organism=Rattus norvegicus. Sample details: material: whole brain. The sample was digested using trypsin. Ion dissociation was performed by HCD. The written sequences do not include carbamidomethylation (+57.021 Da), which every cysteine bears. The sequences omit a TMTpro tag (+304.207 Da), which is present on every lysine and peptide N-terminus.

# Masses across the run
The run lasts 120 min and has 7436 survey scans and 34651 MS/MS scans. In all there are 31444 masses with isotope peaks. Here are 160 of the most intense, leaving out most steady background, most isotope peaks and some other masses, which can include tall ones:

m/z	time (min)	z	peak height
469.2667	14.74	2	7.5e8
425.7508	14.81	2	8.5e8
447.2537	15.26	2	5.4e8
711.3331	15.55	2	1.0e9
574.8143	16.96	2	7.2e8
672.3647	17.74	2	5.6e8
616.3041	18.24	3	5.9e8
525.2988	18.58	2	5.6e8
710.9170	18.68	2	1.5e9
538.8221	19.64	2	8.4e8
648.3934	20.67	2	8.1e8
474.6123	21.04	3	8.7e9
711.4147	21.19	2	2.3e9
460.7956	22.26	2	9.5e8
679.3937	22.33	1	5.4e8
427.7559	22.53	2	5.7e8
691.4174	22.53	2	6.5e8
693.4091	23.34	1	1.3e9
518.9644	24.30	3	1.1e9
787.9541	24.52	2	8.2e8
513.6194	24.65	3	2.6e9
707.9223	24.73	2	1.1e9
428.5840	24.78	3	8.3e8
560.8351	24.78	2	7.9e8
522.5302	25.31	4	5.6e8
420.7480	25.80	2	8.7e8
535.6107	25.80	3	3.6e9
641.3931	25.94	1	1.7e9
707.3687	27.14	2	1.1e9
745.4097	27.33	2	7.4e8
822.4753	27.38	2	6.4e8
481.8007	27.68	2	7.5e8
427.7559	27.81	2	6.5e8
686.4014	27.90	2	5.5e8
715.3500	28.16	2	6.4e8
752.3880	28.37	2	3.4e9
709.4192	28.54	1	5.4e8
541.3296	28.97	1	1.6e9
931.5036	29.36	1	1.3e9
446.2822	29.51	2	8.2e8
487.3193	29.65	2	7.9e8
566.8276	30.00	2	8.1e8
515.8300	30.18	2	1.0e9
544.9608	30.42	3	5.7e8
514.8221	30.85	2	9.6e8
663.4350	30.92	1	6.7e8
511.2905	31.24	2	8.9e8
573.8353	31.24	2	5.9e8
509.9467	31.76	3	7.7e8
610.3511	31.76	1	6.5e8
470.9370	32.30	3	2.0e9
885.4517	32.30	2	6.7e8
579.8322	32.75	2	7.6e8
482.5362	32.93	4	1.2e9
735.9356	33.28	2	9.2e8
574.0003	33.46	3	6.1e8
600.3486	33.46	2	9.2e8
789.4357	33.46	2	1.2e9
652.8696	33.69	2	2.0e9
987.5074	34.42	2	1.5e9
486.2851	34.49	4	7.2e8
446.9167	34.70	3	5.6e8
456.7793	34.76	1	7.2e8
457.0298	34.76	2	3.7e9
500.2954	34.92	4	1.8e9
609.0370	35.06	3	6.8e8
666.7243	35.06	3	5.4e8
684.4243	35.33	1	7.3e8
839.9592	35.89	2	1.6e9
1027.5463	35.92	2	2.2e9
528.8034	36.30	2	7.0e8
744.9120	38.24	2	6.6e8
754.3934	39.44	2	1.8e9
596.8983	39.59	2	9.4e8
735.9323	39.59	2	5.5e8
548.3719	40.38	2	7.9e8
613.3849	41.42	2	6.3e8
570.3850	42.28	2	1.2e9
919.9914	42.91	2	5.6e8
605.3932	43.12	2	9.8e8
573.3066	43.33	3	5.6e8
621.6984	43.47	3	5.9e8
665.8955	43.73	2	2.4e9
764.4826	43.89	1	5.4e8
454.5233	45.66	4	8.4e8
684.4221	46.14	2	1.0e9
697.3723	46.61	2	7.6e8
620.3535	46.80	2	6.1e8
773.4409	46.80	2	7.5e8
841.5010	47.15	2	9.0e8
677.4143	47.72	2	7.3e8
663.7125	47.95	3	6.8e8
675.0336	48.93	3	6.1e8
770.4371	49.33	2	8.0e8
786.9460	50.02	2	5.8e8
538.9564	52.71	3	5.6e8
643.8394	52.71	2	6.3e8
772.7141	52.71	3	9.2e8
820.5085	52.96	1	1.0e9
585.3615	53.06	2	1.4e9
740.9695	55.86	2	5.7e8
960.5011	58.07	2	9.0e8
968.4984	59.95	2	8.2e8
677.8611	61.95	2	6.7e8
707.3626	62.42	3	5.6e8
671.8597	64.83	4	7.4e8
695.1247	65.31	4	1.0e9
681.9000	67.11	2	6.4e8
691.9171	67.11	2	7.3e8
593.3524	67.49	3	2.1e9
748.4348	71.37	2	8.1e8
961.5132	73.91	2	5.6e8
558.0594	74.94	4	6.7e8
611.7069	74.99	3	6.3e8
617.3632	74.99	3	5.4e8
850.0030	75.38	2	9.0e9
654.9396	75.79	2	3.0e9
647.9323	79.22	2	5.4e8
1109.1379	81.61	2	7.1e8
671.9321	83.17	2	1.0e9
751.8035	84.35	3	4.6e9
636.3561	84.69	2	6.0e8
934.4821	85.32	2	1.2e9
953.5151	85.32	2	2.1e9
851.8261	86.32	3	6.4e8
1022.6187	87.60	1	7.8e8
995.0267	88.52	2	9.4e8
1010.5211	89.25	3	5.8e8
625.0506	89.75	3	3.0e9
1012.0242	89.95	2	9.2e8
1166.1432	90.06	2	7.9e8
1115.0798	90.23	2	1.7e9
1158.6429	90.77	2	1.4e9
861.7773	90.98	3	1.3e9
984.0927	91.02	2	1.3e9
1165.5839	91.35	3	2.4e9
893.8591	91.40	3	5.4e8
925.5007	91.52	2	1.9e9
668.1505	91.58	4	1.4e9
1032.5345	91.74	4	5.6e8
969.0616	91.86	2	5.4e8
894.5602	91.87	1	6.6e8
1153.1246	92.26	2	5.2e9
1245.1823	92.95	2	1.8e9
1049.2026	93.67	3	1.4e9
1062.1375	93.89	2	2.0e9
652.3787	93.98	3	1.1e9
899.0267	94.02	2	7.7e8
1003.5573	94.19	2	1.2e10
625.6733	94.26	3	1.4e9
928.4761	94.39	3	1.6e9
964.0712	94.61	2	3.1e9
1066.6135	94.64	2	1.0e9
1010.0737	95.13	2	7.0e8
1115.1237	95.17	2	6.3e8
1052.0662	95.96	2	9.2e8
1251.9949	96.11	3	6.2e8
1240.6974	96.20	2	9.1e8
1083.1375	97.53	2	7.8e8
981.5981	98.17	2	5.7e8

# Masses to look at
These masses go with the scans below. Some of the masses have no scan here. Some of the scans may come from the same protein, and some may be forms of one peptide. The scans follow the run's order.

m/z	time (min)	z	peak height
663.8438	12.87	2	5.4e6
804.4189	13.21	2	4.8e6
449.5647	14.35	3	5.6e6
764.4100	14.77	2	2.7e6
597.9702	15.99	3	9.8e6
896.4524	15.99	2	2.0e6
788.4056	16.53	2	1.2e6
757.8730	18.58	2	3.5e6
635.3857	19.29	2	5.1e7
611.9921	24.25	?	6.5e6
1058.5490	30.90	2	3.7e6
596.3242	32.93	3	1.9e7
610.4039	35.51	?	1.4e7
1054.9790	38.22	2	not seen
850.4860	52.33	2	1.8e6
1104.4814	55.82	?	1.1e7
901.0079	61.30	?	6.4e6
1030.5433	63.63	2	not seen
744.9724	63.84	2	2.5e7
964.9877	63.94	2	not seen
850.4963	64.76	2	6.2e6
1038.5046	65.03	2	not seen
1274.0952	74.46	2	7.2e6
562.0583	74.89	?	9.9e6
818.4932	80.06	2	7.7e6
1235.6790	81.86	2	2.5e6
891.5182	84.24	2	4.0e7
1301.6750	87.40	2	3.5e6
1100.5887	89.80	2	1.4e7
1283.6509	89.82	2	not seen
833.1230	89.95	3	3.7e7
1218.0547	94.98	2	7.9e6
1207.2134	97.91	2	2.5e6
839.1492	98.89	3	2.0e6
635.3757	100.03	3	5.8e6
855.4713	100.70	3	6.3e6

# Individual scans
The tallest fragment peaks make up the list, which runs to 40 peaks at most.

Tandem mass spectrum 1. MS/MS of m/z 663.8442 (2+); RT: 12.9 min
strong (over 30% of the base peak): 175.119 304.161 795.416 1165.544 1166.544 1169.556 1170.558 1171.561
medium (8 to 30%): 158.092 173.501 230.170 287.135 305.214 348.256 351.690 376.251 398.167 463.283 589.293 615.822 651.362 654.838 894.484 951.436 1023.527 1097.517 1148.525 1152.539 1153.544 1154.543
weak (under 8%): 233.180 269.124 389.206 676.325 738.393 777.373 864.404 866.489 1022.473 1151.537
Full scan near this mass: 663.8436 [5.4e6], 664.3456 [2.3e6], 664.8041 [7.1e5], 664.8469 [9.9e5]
Shortlist:
* ASSTSGVEER: 99%
Source protein: ADP-ribosylation factor-like protein 6-interacting protein 4 (Arl6ip4, Q4V8I5)
Interpreted peaks: y1 175.119 | y2 304.161 | y5 589.293 | y6 676.325 | y7 777.373 | y8 864.404 | y9 951.436 | b1 376.251 | b2 463.283 | b4 651.362 | b5 738.393 | b6 795.416 | b7 894.484 | b8 1023.527 | y1-NH3 158.092 | y2-NH3 287.135 | a1 348.256 | a7 866.489 | precursor-H2O^2 654.838 | tag ion 305.214

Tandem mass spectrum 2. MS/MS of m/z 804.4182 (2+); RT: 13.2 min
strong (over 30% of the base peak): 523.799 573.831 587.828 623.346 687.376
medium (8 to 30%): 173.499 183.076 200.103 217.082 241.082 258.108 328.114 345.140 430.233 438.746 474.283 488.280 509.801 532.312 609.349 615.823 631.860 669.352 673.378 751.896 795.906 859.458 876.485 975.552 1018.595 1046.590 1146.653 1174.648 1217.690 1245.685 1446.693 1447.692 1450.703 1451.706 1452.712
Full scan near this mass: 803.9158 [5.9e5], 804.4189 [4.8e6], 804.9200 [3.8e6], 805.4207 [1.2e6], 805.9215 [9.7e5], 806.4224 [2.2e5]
Shortlist:
* RTGQEVAQAQES: 99%
Source protein: Protein FAM107B (Fam107b, Q5U4F3)
Interpreted peaks: b5 876.485 | b6 975.552 | b6^2 488.280 | b7 1046.590 | b7^2 523.799 | b8 1174.648 | b8^2 587.828 | b9 1245.685 | b9^2 623.346 | b10^2 687.376 | b11^2 751.896 | y2-H2O 217.082 | y3-H2O 345.140 | b5-NH3 859.458 | a7 1018.595 | a8 1146.653 | a9 1217.690 | precursor-NH3^2 795.906 | int AQ 200.103 | int QE 258.108

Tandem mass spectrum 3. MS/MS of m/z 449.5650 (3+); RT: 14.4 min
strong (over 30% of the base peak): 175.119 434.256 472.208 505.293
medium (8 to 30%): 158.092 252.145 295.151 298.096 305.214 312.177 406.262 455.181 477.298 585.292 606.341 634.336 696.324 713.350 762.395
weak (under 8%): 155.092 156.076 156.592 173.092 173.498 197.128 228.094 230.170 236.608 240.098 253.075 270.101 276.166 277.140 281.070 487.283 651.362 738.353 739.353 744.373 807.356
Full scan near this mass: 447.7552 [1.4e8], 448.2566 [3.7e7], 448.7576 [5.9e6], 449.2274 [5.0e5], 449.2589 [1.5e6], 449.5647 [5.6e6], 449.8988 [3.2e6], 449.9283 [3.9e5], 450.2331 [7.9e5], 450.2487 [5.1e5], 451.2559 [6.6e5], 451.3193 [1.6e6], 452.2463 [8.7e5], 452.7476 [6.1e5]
Shortlist:
* EAEQLCHR: 99%
Source protein: DEP domain containing MTOR-interacting protein (Deptor, F1M8Y4)
Interpreted peaks: y1 175.119 | y2 312.177 | y2^2 156.592 | y3 472.208 | y3^2 236.608 | y4 585.292 | y5 713.350 | b1 434.256 | b2 505.293 | b3 634.336 | b4 762.395 | y1-NH3 158.092 | y2-NH3 295.151 | y3-NH3 455.181 | y3-NH3^2 228.094 | y5-NH3 696.324 | b2-H2O 487.283 | a1 406.262 | a2 477.298 | a3 606.341 | int CH-CO 270.101 | int CH 298.096 | tag ion 305.214

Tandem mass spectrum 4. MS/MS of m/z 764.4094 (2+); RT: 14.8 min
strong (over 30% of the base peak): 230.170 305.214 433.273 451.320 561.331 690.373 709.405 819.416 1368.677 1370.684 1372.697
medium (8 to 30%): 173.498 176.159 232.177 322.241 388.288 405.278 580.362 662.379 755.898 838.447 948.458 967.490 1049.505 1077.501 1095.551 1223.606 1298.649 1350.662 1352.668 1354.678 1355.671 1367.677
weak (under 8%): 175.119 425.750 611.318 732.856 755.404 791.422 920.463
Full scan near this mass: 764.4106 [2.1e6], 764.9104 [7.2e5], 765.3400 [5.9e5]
Shortlist:
* QQEEEEK: 99%
Source protein: MAP7 domain-containing protein 2 (Map7d2, D4A4L4)
Interpreted peaks: y1 451.320 | y2 580.362 | y3 709.405 | y4 838.447 | y5 967.490 | y6 1095.551 | b1 433.273 | b2 561.331 | b3 690.373 | b4 819.416 | b5 948.458 | b6 1077.501 | a1 405.278 | a3 662.379 | a4 791.422 | a5 920.463 | a6 1049.505 | precursor-H2O^2 755.404 | precursor-NH3^2 755.898 | tag ion 305.214

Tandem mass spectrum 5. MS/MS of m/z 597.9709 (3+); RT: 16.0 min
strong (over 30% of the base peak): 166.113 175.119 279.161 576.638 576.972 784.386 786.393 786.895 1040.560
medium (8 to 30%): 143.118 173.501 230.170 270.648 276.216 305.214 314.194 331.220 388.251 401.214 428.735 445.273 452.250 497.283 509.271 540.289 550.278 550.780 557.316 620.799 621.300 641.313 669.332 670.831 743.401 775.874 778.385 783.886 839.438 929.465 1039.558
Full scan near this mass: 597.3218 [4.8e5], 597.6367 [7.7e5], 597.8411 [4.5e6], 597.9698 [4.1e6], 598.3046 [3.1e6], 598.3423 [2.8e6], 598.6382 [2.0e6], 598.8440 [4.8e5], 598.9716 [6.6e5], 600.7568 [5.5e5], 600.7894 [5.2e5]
Shortlist:
* M(ox)GPSGGEGIEPERR: 99%
Source protein: LIM and SH3 domain protein 1 (Lasp1, Q99MZ8)
Interpreted peaks: y1 175.119 | y2 331.220 | y2^2 166.113 | y4 557.316 | y4^2 279.161 | y7^2 428.735 | y10^2 550.278 | y13^2 670.831 | b1 452.250 | b2 509.271 | y2-NH3 314.194 | y4-NH3 540.289 | y4-NH3^2 270.648 | y5-NH3 669.332 | y7-NH3 839.438 | b2-CH4SO 445.273 | b6-CH4SO 743.401 | b8-CH4SO 929.465 | precursor-CH4SO^3 576.638 | tag ion 305.214 | y10^2 isotope 550.780 | precursor-CH4SO^3 isotope 576.972

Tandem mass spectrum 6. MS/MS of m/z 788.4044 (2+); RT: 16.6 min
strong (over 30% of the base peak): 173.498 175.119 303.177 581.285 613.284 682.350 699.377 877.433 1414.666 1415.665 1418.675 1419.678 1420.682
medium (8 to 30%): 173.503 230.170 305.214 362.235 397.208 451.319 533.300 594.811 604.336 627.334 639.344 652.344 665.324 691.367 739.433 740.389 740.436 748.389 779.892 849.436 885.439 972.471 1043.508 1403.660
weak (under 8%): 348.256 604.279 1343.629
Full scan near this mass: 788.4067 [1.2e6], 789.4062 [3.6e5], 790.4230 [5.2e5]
Shortlist:
* GGNASGEPGLEQR: 99%
Source protein: Lysine-specific demethylase (Kdm3b, A0A8I5ZXX2)
Interpreted peaks: y1 175.119 | y2 303.177 | y6 699.377 | y8 885.439 | y9 972.471 | y10 1043.508 | b1 362.235 | b3 533.300 | b4 604.336 | b5 691.367 | b6 748.389 | b7 877.433 | y6-NH3 682.350 | a7 849.436 | precursor-NH3^2 779.892 | int EPGL 397.208 | tag ion 305.214

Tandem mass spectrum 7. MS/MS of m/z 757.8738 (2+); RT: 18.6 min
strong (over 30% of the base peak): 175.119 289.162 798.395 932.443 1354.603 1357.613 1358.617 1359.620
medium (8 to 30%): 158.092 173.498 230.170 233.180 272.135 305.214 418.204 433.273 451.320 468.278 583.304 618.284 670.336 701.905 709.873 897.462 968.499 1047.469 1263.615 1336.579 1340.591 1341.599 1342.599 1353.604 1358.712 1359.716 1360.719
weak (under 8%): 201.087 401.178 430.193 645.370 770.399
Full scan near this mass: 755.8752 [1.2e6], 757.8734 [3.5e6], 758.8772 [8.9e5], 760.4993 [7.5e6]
Shortlist:
* YDSQVAEENR: 99%
Source protein: mRNA-capping enzyme (Rngtt, A6IIL7)
Interpreted peaks: y1 175.119 | y2 289.162 | y3 418.204 | y5 618.284 | y8 932.443 | y9 1047.469 | b1 468.278 | b2 583.304 | b3 670.336 | b4 798.395 | b5 897.462 | b6 968.499 | y1-NH3 158.092 | y2-NH3 272.135 | y3-NH3 401.178 | a4 770.399 | int AE 201.087 | int DSQV 430.193 | tag ion 305.214

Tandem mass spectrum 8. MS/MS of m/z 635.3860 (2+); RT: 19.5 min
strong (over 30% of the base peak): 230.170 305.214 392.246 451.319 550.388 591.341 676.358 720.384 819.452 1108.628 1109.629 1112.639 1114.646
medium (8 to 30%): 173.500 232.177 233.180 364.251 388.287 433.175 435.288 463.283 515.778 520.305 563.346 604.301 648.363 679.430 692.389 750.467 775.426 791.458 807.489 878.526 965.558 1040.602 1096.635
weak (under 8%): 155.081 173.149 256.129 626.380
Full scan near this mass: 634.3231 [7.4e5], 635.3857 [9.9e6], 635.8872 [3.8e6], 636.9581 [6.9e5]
Shortlist:
* SAGAEVK: 99%
Source protein: Transforming, acidic coiled-coil containing protein 1 (Tacc1, A0ABK0LGK2)
Interpreted peaks: y1 451.319 | y2 550.388 | y3 679.430 | y4 750.467 | y5 807.489 | y6 878.526 | b1 392.246 | b2 463.283 | b3 520.305 | b4 591.341 | b5 720.384 | b6 819.452 | a1 364.251 | a2 435.288 | a4 563.346 | a5 692.389 | a6 791.458 | precursor-H2O^2 626.380 | tag ion 305.214

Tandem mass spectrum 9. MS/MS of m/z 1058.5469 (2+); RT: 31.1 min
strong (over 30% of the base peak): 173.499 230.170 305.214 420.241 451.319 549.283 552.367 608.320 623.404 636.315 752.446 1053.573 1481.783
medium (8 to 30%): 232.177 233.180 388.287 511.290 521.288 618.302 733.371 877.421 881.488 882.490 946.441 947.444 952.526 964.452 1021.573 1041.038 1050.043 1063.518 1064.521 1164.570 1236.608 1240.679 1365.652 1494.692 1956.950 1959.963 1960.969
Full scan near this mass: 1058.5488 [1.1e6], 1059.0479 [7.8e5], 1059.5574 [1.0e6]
Shortlist:
* DESPGSSVTAEEATK: 99%
Source protein: X-ray repair cross complementing 5 (Xrcc5, A0ABK0LB79)
Interpreted peaks: y1 451.319 | y2 552.367 | y3 623.404 | y4 752.446 | y5 881.488 | y6 952.526 | y7 1053.573 | b1 420.241 | b2 549.283 | b3 636.315 | b4 733.371 | b6 877.421 | b7 964.452 | b8 1063.518 | b9 1164.570 | b3-H2O 618.302 | b7-H2O 946.441 | a2 521.288 | a3 608.320 | precursor-NH3^2 1050.043 | tag ion 305.214 | y5 isotope 882.490 | b7-H2O isotope 947.444 | b8 isotope 1064.521

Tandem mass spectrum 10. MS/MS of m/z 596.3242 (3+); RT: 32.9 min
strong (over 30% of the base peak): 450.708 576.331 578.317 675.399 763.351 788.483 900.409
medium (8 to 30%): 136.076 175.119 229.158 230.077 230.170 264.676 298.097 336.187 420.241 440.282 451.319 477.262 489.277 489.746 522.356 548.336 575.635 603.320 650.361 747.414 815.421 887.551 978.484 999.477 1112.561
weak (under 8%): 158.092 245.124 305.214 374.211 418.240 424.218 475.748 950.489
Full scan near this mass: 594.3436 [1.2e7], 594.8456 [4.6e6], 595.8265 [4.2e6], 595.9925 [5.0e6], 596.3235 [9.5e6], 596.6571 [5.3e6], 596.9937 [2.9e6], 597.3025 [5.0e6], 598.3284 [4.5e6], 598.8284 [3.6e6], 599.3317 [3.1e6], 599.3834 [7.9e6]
Shortlist:
* DGVVLVHCNAGVSR: 99%
Source protein: Nucleoporin NUP35 (Nup35, A0ABK0LF26)
Interpreted peaks: y1 175.119 | y4 418.240 | y5 489.277 | y6 603.320 | y7 763.351 | y8 900.409 | y8^2 450.708 | y9 999.477 | y10 1112.561 | b1 420.241 | b2 477.262 | b3 576.331 | b4 675.399 | b5 788.483 | b6 887.551 | y1-NH3 158.092 | y2-NH3 245.124 | a3 548.336 | int HC 298.097 | tag ion 305.214

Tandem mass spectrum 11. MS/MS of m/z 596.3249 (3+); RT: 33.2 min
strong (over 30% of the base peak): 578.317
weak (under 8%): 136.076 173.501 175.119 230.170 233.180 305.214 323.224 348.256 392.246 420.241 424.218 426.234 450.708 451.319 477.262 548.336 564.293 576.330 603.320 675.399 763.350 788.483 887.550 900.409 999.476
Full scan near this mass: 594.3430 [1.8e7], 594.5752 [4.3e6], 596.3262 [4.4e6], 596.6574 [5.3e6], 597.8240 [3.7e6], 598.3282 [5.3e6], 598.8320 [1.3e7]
The same precursor as scan 10 and at about the same time. Shared peaks include scan 10's b5, b6, y1, y6, y7, y8, y8^2 and y9.
Shortlist:
* DGVVLVHCNAGVSR: 99%
Source protein: Nucleoporin NUP35 (Nup35, A0ABK0LF26)
Interpreted peaks: y1 175.119 | y6 603.320 | y7 763.350 | y8 900.409 | y8^2 450.708 | y9 999.476 | b1 420.241 | b2 477.262 | b3 576.330 | b4 675.399 | b5 788.483 | b6 887.550 | a1 392.246 | a3 548.336 | tag ion 305.214

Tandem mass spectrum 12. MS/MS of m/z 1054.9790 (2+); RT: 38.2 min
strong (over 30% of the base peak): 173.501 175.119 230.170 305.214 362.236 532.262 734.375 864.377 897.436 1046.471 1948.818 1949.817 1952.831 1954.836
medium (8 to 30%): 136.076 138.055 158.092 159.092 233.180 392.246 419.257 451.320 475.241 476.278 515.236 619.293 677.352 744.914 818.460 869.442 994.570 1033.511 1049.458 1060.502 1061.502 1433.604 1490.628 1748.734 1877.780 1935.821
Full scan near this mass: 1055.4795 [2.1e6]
Shortlist:
* GGGGSGGYYGQGGMSGGGWR: 99%
Source protein: Heterogeneous nuclear ribonucleoprotein H3 (Hnrnph3, D4ABK7)
Interpreted peaks: y1 175.119 | y4 475.241 | y5 532.262 | y6 619.293 | y9 864.377 | y11 1049.458 | b1 362.236 | b2 419.257 | b3 476.278 | b6 677.352 | b7 734.375 | b8 897.436 | b9 1060.502 | y1-NH3 158.092 | y5-NH3 515.236 | a8 869.442 | precursor-NH3^2 1046.471 | imm Y 136.076 | imm W 159.092 | tag ion 305.214 | b9 isotope 1061.502

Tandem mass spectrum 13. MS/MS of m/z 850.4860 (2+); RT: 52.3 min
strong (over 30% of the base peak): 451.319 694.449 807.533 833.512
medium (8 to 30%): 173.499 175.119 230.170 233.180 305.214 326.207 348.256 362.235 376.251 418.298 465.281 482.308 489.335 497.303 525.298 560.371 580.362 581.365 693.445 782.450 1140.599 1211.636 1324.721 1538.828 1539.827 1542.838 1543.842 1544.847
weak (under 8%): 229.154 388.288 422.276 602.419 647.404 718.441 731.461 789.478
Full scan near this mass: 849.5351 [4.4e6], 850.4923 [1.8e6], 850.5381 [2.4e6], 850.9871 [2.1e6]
Shortlist:
* AIASAAEGGSVPPIR: 99%
Source protein: Apoptosis-inducing factor 1, mitochondrial (Aifm1, Q9JM53)
Interpreted peaks: y1 175.119 | y4 482.308 | y8 782.450 | y12 1140.599 | y13 1211.636 | y14 1324.721 | b1 376.251 | b2 489.335 | b3 560.371 | b4 647.404 | b5 718.441 | b6 789.478 | y4-NH3 465.281 | a1 348.256 | tag ion 305.214

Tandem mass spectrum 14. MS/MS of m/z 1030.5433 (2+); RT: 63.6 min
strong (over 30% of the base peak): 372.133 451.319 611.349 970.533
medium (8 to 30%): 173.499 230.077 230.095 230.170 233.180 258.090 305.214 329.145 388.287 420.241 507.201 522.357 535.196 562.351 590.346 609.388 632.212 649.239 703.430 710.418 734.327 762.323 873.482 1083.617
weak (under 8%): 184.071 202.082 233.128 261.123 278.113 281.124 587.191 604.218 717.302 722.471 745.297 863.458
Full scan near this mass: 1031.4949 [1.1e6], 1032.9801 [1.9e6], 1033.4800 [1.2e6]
Shortlist:
* DGLLCTGSDDLSAK: 99%
Source protein: F-box/WD repeat-containing protein 2 (Fbxw2, B2RZ17)
Interpreted peaks: y1 451.319 | y2 522.357 | y3 609.388 | y4 722.471 | b1 420.241 | b3 590.346 | b4 703.430 | b5 863.458 | a3 562.351 | tag ion 305.214

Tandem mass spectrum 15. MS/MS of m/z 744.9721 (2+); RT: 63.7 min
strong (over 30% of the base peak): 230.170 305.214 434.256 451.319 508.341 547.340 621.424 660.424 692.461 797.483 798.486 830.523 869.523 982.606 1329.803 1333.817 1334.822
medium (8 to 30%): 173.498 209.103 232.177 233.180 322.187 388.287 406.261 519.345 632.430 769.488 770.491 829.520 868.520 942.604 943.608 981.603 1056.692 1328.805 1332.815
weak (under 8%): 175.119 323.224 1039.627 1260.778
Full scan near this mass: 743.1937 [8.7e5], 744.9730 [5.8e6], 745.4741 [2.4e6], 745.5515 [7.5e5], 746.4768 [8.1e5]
Shortlist:
* EILHAIGK: 99%
Source protein: Amine oxidase [flavin-containing] B (Maob, P19643)
Interpreted peaks: y1 451.319 | y2 508.341 | y3 621.424 | y4 692.461 | y5 829.520 | y6 942.604 | b1 434.256 | b2 547.340 | b3 660.424 | b4 797.483 | b5 868.520 | b6 981.603 | a1 406.261 | a2 519.345 | a3 632.430 | a4 769.488 | int HA 209.103 | int LHA 322.187 | tag ion 305.214

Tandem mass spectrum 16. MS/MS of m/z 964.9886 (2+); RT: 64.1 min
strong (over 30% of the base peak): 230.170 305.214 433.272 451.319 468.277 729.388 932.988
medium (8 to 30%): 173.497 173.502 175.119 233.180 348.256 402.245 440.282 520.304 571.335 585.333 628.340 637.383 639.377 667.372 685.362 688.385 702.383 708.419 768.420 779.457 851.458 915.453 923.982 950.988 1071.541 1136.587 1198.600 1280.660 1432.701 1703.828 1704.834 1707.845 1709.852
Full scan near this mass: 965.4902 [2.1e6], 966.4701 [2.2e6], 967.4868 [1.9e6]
Shortlist:
* QSFTM(ox)VADTPENLR: 99%
Source protein: LIM and SH3 domain protein 1 (Lasp1, Q99MZ8)
Interpreted peaks: y1 175.119 | y3 402.245 | y5 628.340 | y6 729.388 | b1 433.272 | b2 520.304 | b3 667.372 | b4 768.420 | b5 915.453 | y11-CH4SO 1198.600 | y13-CH4SO 1432.701 | b5-CH4SO 851.458 | b8-CH4SO 1136.587 | a3 639.377 | precursor-CH4SO^2 932.988 | tag ion 305.214

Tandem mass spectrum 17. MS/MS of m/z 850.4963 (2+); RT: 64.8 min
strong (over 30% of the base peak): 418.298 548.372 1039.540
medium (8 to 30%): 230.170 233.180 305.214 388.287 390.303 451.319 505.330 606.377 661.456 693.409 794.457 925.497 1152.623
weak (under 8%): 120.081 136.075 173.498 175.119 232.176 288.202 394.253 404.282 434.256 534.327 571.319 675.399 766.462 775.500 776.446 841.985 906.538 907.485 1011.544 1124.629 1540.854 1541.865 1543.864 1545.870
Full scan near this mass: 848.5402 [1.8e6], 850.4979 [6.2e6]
Shortlist:
* LSTSTMNLPK: 99%
Source protein: MAP7 domain-containing protein 2 (Map7d2, D4A4L4)
Interpreted peaks: y1 451.319 | y2 548.372 | y3 661.456 | y4 775.500 | y5 906.538 | b1 418.298 | b2 505.330 | b3 606.377 | b4 693.409 | b5 794.457 | b6 925.497 | b7 1039.540 | b8 1152.623 | b4-H2O 675.399 | b5-H2O 776.446 | b6-H2O 907.485 | a1 390.303 | a5 766.462 | a7 1011.544 | a8 1124.629 | precursor-NH3^2 841.985 | tag ion 305.214

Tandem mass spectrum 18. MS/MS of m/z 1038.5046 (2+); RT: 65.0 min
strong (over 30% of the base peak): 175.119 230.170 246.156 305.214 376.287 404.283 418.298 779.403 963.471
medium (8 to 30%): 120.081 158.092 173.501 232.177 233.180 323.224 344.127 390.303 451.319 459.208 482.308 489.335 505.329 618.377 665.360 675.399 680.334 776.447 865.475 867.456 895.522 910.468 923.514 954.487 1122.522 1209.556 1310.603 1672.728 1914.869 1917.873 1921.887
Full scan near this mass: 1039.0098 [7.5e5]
Shortlist:
* VTCTTSPMDVSFAEAR: 99%
Source protein: Tubulin-specific chaperone D (Tbcd, A0A8I5ZJB6)
Interpreted peaks: y1 175.119 | y2 246.156 | y6 680.334 | y7 779.403 | y10 1122.522 | y11 1209.556 | y12 1310.603 | y15 1672.728 | b1 404.283 | b2 505.329 | b3 665.360 | b5 867.456 | b6 954.487 | y1-NH3 158.092 | a1 376.287 | int PMD 344.127 | imm F 120.081 | tag ion 305.214

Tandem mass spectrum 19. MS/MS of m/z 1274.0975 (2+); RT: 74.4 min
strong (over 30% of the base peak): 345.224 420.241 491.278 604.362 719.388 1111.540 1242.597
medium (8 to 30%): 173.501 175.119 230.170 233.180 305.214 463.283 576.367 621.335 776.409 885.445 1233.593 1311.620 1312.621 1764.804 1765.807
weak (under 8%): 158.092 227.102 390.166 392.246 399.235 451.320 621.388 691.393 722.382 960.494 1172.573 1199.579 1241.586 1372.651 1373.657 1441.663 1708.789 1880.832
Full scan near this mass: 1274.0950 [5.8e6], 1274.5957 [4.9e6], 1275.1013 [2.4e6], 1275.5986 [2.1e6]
Shortlist:
* DALDGPSM(ox)EAEPEYTFEGLR: 99%
Source protein: Plectin (Plec, P30427)
Interpreted peaks: y1 175.119 | y3 345.224 | y5 621.335 | y6 722.382 | y7 885.445 | y9 1111.540 | y11 1311.620 | b1 420.241 | b2 491.278 | b3 604.362 | b4 719.388 | b5 776.409 | b7 960.494 | y1-NH3 158.092 | y16-CH4SO 1764.804 | b9-CH4SO 1172.573 | b11-CH4SO 1372.651 | a1 392.246 | a2 463.283 | a3 576.367 | a4 691.393 | int EP 227.102 | int PEY 390.166 | tag ion 305.214 | y11 isotope 1312.621 | b11-CH4SO isotope 1373.657

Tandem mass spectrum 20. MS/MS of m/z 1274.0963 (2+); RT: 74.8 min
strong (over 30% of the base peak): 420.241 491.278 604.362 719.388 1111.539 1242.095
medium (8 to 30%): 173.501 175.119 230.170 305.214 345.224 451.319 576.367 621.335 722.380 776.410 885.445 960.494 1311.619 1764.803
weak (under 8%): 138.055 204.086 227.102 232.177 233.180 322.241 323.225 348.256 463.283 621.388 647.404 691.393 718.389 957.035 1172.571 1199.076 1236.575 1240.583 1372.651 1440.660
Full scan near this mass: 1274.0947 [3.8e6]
The same precursor as scan 19 and at about the same time. The peaks in common include scan 19's b7, y1, y3, y5, y6, y7, y9 and y11.
Shortlist:
* DALDGPSM(ox)EAEPEYTFEGLR: 99%
Source protein: Plectin (Plec, P30427)
Interpreted peaks: y1 175.119 | y3 345.224 | y5 621.335 | y6 722.380 | y7 885.445 | y9 1111.539 | y10 1240.583 | y11 1311.619 | y12 1440.660 | b1 420.241 | b2 491.278 | b3 604.362 | b4 719.388 | b5 776.410 | b7 960.494 | b9 1236.575 | y16-CH4SO 1764.803 | b9-CH4SO 1172.571 | b11-CH4SO 1372.651 | a2 463.283 | a3 576.367 | a4 691.393 | precursor-CH4SO^2 1242.095 | int EP 227.102 | tag ion 305.214

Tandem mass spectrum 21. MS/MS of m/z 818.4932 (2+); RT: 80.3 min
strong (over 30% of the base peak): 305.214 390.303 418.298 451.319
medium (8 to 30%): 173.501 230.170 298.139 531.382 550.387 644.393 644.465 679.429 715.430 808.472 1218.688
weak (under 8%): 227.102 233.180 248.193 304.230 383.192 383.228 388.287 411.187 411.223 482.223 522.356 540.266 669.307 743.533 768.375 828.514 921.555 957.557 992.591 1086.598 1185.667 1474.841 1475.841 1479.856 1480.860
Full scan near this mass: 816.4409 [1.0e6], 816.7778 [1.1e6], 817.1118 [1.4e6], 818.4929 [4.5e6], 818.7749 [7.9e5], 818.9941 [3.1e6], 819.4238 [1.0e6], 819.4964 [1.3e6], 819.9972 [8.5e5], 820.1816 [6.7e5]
Shortlist:
* LPEAIEEVK: 99%
Source protein: Glyoxylate reductase/hydroxypyruvate reductase (Grhpr, A0A8J8XIM5)
Interpreted peaks: y1 451.319 | y2 550.387 | y3 679.429 | y4 808.472 | y5 921.555 | y6 992.591 | y8 1218.688 | b1 418.298 | b3 644.393 | b4 715.430 | b5 828.514 | b6 957.557 | b7 1086.598 | b8 1185.667 | a1 390.303 | int PE 227.102 | int PEA 298.139 | int PEAI 411.223 | int PEAIE 540.266 | int PEAIEE 669.307 | tag ion 305.214

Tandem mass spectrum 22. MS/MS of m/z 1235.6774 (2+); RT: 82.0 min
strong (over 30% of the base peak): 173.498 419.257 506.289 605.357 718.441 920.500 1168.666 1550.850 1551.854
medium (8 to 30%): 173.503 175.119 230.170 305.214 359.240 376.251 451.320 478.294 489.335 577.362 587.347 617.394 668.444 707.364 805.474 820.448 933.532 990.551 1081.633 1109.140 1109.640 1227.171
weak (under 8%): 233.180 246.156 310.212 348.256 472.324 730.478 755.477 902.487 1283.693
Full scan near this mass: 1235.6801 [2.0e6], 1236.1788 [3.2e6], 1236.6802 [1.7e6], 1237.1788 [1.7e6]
Shortlist:
* NSVLSDPGLDSPQTSPVILAR: 99%
Source protein: Rho guanine nucleotide exchange factor 11 (Arhgef11, F1LQS9)
Interpreted peaks: y1 175.119 | y2 246.156 | y3 359.240 | y4 472.324 | y6 668.444 | y7 755.477 | y10 1081.633 | y11 1168.666 | y12 1283.693 | y15 1550.850 | b1 419.257 | b2 506.289 | b3 605.357 | b4 718.441 | b5 805.474 | b6 920.500 | b3-H2O 587.347 | b6-H2O 902.487 | a2 478.294 | a3 577.362 | precursor-NH3^2 1227.171 | int PVI 310.212 | tag ion 305.214 | y15 isotope 1551.854

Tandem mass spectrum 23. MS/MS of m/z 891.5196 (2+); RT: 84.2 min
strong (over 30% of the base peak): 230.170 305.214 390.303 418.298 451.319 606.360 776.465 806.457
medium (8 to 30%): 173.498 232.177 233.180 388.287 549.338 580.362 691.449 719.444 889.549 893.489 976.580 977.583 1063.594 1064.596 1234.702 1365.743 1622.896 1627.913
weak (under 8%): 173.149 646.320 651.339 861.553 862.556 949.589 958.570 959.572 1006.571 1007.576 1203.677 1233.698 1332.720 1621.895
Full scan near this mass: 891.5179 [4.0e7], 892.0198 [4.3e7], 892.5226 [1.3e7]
Shortlist:
* IMGLGLSPEEK: 99%
Source protein: Apoptosis-inducing factor 1, mitochondrial (Aifm1, Q9JM53)
Interpreted peaks: y1 451.319 | y2 580.362 | y4 806.457 | y5 893.489 | y6 1006.571 | y7 1063.594 | y9 1233.698 | b1 418.298 | b2 549.338 | b3 606.360 | b4 719.444 | b5 776.465 | b6 889.549 | b7 976.580 | b7-H2O 958.570 | a1 390.303 | a4 691.449 | a6 861.553 | tag ion 305.214 | b7-H2O isotope 959.572 | y6 isotope 1007.576 | y9 isotope 1234.702

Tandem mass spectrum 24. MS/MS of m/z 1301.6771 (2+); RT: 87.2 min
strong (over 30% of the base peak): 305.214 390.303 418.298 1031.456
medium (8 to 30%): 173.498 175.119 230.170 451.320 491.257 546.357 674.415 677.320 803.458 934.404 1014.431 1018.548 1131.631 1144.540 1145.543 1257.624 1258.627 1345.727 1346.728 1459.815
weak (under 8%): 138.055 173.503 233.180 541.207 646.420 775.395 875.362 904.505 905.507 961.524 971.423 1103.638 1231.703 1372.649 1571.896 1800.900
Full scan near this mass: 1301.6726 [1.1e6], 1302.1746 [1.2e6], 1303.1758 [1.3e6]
Shortlist:
* IQQETGGLVDILPPCGETSQR: 99%
Source protein: Rho guanine nucleotide exchange factor 11 (Arhgef11, F1LQS9)
Interpreted peaks: y1 175.119 | y4 491.257 | y6 677.320 | y8 934.404 | y9 1031.456 | y10 1144.540 | y11 1257.624 | y12 1372.649 | b1 418.298 | b2 546.357 | b3 674.415 | b4 803.458 | b5 904.505 | b6 961.524 | b7 1018.548 | b8 1131.631 | b10 1345.727 | b12 1571.896 | y9-NH3 1014.431 | a1 390.303 | a3 646.420 | a8 1103.638 | int PPCGE 541.207 | tag ion 305.214 | b5 isotope 905.507 | y10 isotope 1145.543 | y11 isotope 1258.627 | b10 isotope 1346.728

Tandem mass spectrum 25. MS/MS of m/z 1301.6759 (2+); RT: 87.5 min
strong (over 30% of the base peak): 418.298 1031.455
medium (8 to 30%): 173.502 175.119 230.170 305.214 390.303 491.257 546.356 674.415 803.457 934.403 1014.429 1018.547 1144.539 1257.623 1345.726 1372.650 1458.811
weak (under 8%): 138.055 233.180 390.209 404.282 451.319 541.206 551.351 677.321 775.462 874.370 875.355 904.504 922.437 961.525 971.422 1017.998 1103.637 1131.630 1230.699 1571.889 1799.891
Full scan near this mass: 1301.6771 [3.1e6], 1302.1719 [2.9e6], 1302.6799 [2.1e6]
The same precursor as scan 24 and at about the same time. The peaks in common include that scan's y1, y4, y6, y8, y9, y10, y11 and y12.
Shortlist:
* IQQETGGLVDILPPCGETSQR: 99%
Source protein: Rho guanine nucleotide exchange factor 11 (Arhgef11, F1LQS9)
Interpreted peaks: y1 175.119 | y3 390.209 | y4 491.257 | y6 677.321 | y8 934.403 | y9 1031.455 | y10 1144.539 | y11 1257.623 | y12 1372.650 | y17 1799.891 | b1 418.298 | b2 546.356 | b3 674.415 | b4 803.457 | b5 904.504 | b6 961.525 | b7 1018.547 | b8 1131.630 | b9 1230.699 | b10 1345.726 | b11 1458.811 | b12 1571.889 | y9-NH3 1014.429 | a1 390.303 | a4 775.462 | a8 1103.637 | int PPCGE 541.206 | tag ion 305.214

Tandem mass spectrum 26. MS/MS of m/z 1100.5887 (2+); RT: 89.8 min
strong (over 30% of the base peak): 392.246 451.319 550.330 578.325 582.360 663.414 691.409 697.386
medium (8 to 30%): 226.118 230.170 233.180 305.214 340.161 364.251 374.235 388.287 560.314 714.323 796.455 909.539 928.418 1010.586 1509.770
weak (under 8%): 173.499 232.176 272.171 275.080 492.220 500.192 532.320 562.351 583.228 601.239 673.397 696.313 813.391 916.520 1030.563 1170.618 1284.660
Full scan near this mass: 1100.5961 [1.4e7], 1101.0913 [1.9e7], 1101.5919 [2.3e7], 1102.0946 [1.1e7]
Shortlist:
* SWLPQNCTLVDMK: 99%
Source protein: Bifunctional phosphoribosylaminoimidazole carboxylase/phosphoribosylaminoimidazole succinocarboxamide synthetase (Paics, P51583)
Interpreted peaks: y1 451.319 | y2 582.360 | y3 697.386 | y4 796.455 | y5 909.539 | y6 1010.586 | y7 1170.618 | y8 1284.660 | y10 1509.770 | b1 392.246 | b2 578.325 | b3 691.409 | b5 916.520 | b6 1030.563 | b2-H2O 560.314 | b3-H2O 673.397 | a1 364.251 | a2 550.330 | a3 663.414 | int PQ 226.118 | int NC 275.080 | int PQN 340.161 | int PQNC 500.192 | int PQNCT 601.239 | int PQNCTL 714.323 | tag ion 305.214

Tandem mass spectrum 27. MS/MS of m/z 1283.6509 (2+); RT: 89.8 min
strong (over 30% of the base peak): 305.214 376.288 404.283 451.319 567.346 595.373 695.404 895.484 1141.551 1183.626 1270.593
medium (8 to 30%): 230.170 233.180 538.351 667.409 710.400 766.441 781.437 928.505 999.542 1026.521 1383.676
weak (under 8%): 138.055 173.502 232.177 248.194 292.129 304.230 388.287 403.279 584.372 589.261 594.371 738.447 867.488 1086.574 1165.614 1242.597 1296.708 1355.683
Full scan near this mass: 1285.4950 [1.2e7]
Shortlist:
* VYQAEMDELPSAFADGSK: 99%
Source protein: Repulsive guidance molecule BMP co-receptor a (Rgma, D4A188)
Interpreted peaks: y1 451.319 | y2 538.351 | y3 595.373 | y4 710.400 | y5 781.437 | y6 928.505 | y7 999.542 | y8 1086.574 | y9 1183.626 | y10 1296.708 | b1 404.283 | b2 567.346 | b3 695.404 | b4 766.441 | b5 895.484 | b6 1026.521 | b7 1141.551 | b8 1270.593 | b9 1383.676 | y9-H2O 1165.614 | a1 376.288 | a3 667.409 | a4 738.447 | a5 867.488 | a8 1242.597 | a9 1355.683 | int YQ 292.129 | int PSAFAD 589.261 | tag ion 305.214

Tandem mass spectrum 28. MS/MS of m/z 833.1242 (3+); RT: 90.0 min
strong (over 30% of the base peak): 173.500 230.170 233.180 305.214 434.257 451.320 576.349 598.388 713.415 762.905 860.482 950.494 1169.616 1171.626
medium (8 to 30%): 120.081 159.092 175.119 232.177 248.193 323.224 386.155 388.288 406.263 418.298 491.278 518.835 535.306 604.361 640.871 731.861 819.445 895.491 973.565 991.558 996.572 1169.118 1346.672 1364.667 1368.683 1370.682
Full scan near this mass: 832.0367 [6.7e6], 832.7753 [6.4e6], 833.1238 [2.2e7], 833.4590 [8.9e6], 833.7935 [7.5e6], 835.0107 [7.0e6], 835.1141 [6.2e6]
Shortlist:
* EGLKDEEDLFDFK: 99%
Source protein: PHD finger protein 20-like protein 1 (Phf20l1, Q4V9H5)
Interpreted peaks: y1 451.320 | y2 598.388 | y3 713.415 | y4 860.482 | y5 973.565 | y8 1346.672 | b1 434.257 | b2 491.278 | b3 604.361 | b4^2 518.835 | b5^2 576.349 | b6^2 640.871 | b8^2 762.905 | b9^2 819.445 | b11^2 950.494 | a1 406.263 | imm F 120.081 | tag ion 305.214

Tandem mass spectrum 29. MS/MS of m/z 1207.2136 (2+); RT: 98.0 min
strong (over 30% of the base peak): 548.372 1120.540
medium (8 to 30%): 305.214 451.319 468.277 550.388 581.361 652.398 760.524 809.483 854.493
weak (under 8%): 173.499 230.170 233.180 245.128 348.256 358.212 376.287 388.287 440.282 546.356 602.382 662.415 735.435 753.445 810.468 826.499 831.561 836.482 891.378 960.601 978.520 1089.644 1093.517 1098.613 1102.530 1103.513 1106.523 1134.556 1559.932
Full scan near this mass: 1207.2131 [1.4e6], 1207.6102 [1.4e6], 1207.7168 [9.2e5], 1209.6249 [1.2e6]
Shortlist:
* YLATTPFLLEEAPIVK: 99%
Source protein: Transient receptor potential cation channel subfamily M member 3 (Trpm3, A0A8I6ALW5)
Interpreted peaks: y1 451.319 | y2 550.388 | y4 760.524 | y5 831.561 | y6 960.601 | y7 1089.644 | y11 1559.932 | b1 468.277 | b2 581.361 | b3 652.398 | b4 753.445 | b5 854.493 | b7 1098.613 | b4-H2O 735.435 | b5-H2O 836.482 | a1 440.282 | a5 826.499 | int PFL 358.212 | tag ion 305.214

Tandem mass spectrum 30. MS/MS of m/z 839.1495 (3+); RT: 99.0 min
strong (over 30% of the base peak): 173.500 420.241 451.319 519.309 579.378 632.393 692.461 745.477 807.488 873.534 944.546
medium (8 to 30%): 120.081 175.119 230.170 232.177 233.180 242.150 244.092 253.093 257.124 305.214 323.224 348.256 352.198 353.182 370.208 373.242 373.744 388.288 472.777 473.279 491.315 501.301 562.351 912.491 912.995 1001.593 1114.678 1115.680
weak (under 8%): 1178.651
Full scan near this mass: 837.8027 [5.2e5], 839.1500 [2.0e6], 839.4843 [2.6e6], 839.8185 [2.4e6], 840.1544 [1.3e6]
Shortlist:
* DVIIQQLQDTLHDLQK: 99%
Source protein: Ankycorbin (Rai14, Q5U312)
Interpreted peaks: y1 451.319 | y2 579.378 | y3 692.461 | y4 807.488 | y5 944.546 | y5^2 472.777 | b1 420.241 | b2 519.309 | b3 632.393 | b4 745.477 | b5 873.534 | b6 1001.593 | b7 1114.678 | b13^2 912.491 | y2-NH3 562.351 | b2-H2O 501.301 | a2 491.315 | int IQ 242.150 | int QD 244.092 | int HD 253.093 | int QQ 257.124 | int TLH 352.198 | int IQQ 370.208 | tag ion 305.214 | y5^2 isotope 473.279 | b13^2 isotope 912.995 | b7 isotope 1115.680

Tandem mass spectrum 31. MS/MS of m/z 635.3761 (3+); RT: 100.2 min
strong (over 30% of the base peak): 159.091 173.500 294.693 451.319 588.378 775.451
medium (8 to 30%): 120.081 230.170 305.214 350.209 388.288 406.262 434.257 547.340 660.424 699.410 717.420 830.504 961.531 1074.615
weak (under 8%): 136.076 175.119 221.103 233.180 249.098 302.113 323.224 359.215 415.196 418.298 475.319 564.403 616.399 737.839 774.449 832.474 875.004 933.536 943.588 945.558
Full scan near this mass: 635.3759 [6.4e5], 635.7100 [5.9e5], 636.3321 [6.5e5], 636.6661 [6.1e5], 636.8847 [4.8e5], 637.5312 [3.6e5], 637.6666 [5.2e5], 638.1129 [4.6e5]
Shortlist:
* ELIDWLIEHK: 99%
Source protein: DEP domain containing MTOR-interacting protein (Deptor, F1M8Y4)
Interpreted peaks: y1 451.319 | y2 588.378 | y2^2 294.693 | y3 717.420 | y3^2 359.215 | y4 830.504 | y5 943.588 | b1 434.257 | b2 547.340 | b3 660.424 | b4 775.451 | b5 961.531 | b6 1074.615 | y3-H2O 699.410 | y3-H2O^2 350.209 | a1 406.262 | a5 933.536 | int DW 302.113 | int IDW 415.196 | imm W 159.091 | tag ion 305.214

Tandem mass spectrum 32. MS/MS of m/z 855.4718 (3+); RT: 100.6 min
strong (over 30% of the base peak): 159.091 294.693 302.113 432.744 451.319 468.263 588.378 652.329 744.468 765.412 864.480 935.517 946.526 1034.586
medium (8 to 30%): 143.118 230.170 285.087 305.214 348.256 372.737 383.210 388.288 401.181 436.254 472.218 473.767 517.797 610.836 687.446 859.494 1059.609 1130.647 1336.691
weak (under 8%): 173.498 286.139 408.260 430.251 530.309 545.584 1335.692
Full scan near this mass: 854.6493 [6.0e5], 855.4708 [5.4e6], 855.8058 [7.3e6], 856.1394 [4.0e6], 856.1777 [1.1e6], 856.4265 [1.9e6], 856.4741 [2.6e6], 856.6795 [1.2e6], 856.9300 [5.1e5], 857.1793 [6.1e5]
Shortlist:
* MTDLVAVWDVALSDGVHK: 99%
Source protein: Fas apoptotic inhibitory molecule 1 (Faim, Q8R5H8)
Interpreted peaks: y1 451.319 | y2 588.378 | y2^2 294.693 | y3 687.446 | y4 744.468 | y4^2 372.737 | y5 859.494 | y5^2 430.251 | y6 946.526 | y6^2 473.767 | y7 1059.609 | y7^2 530.309 | y8 1130.647 | b1 436.254 | b3 652.329 | b4 765.412 | b5 864.480 | b6 935.517 | b7 1034.586 | b9 1335.692 | a1 408.260 | int DVA 286.139 | int WD 302.113 | int VWD 401.181 | int AVWD 472.218 | imm W 159.091 | tag ion 305.214 | b9 isotope 1336.691

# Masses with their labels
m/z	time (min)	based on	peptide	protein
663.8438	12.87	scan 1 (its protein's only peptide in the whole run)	ASSTSGVEER	Arl6ip4 (rests on one peptide)
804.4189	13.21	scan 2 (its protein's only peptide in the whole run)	RTGQEVAQAQES	Fam107b (rests on one peptide)
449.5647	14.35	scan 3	EAEQLCHR	Deptor
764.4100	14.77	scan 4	QQEEEEK	Map7d2
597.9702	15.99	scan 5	M(ox)GPSGGEGIEPERR	Lasp1
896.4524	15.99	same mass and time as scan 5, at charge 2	M(ox)GPSGGEGIEPERR	Lasp1
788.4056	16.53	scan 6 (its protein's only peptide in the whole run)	GGNASGEPGLEQR	Kdm3b (rests on one peptide)
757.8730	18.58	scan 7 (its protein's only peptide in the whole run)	YDSQVAEENR	Rngtt (rests on one peptide)
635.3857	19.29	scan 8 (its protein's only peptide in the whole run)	SAGAEVK	Tacc1 (rests on one peptide)
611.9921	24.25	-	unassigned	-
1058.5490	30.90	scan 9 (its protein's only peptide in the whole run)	DESPGSSVTAEEATK	Xrcc5 (rests on one peptide)
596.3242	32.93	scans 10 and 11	DGVVLVHCNAGVSR	Nup35
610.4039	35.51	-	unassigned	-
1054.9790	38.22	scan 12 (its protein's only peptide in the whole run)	GGGGSGGYYGQGGMSGGGWR	Hnrnph3 (rests on one peptide)
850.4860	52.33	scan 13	AIASAAEGGSVPPIR	Aifm1
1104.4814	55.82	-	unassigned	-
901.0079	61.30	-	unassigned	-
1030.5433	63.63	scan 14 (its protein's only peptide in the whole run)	DGLLCTGSDDLSAK	Fbxw2 (rests on one peptide)
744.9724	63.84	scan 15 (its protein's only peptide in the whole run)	EILHAIGK	Maob (rests on one peptide)
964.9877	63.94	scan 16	QSFTM(ox)VADTPENLR	Lasp1
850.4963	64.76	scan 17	LSTSTMNLPK	Map7d2
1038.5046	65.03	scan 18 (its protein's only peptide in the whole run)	VTCTTSPMDVSFAEAR	Tbcd (rests on one peptide)
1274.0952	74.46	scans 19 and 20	DALDGPSM(ox)EAEPEYTFEGLR	Plec
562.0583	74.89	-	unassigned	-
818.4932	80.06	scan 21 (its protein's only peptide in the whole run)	LPEAIEEVK	Grhpr (rests on one peptide)
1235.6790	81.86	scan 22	NSVLSDPGLDSPQTSPVILAR	Arhgef11
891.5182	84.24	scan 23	IMGLGLSPEEK	Aifm1
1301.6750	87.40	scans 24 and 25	IQQETGGLVDILPPCGETSQR	Arhgef11
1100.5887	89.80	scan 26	SWLPQNCTLVDMK	Paics
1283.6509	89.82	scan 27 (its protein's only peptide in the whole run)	VYQAEMDELPSAFADGSK	Rgma (rests on one peptide)
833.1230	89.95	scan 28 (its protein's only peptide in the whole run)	EGLKDEEDLFDFK	Phf20l1 (rests on one peptide)
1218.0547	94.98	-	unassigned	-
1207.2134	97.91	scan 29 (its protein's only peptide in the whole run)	YLATTPFLLEEAPIVK	Trpm3 (rests on one peptide)
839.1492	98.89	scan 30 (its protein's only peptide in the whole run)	DVIIQQLQDTLHDLQK	Rai14 (rests on one peptide)
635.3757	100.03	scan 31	ELIDWLIEHK	Deptor
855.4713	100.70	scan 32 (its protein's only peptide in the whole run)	MTDLVAVWDVALSDGVHK	Faim (rests on one peptide)

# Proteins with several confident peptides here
- Scans 3 and 31: 2 peptides of DEP domain containing MTOR-interacting protein (Deptor, F1M8Y4). These scans cover residues 68-77 and 185-192 of its 426 residues.
- Scans 4 and 17: 2 peptides of MAP7 domain-containing protein 2 (Map7d2, D4A4L4). These scans cover residues 203-212 and 489-495 of its 763 residues.
- Scans 5 and 16: 2 peptides of LIM and SH3 domain protein 1 (Lasp1, Q99MZ8). These scans cover residues 60-73 and 131-144 of its 263 residues.
- Scans 13 and 23: 2 peptides of Apoptosis-inducing factor 1, mitochondrial (Aifm1, Q9JM53). These scans cover residues 98-108 and 112-126 of its 612 residues.
- Scans 22, 24 and 25: 2 peptides of Rho guanine nucleotide exchange factor 11 (Arhgef11, F1LQS9). These scans cover residues 258-278 and 313-333 of its 1574 residues.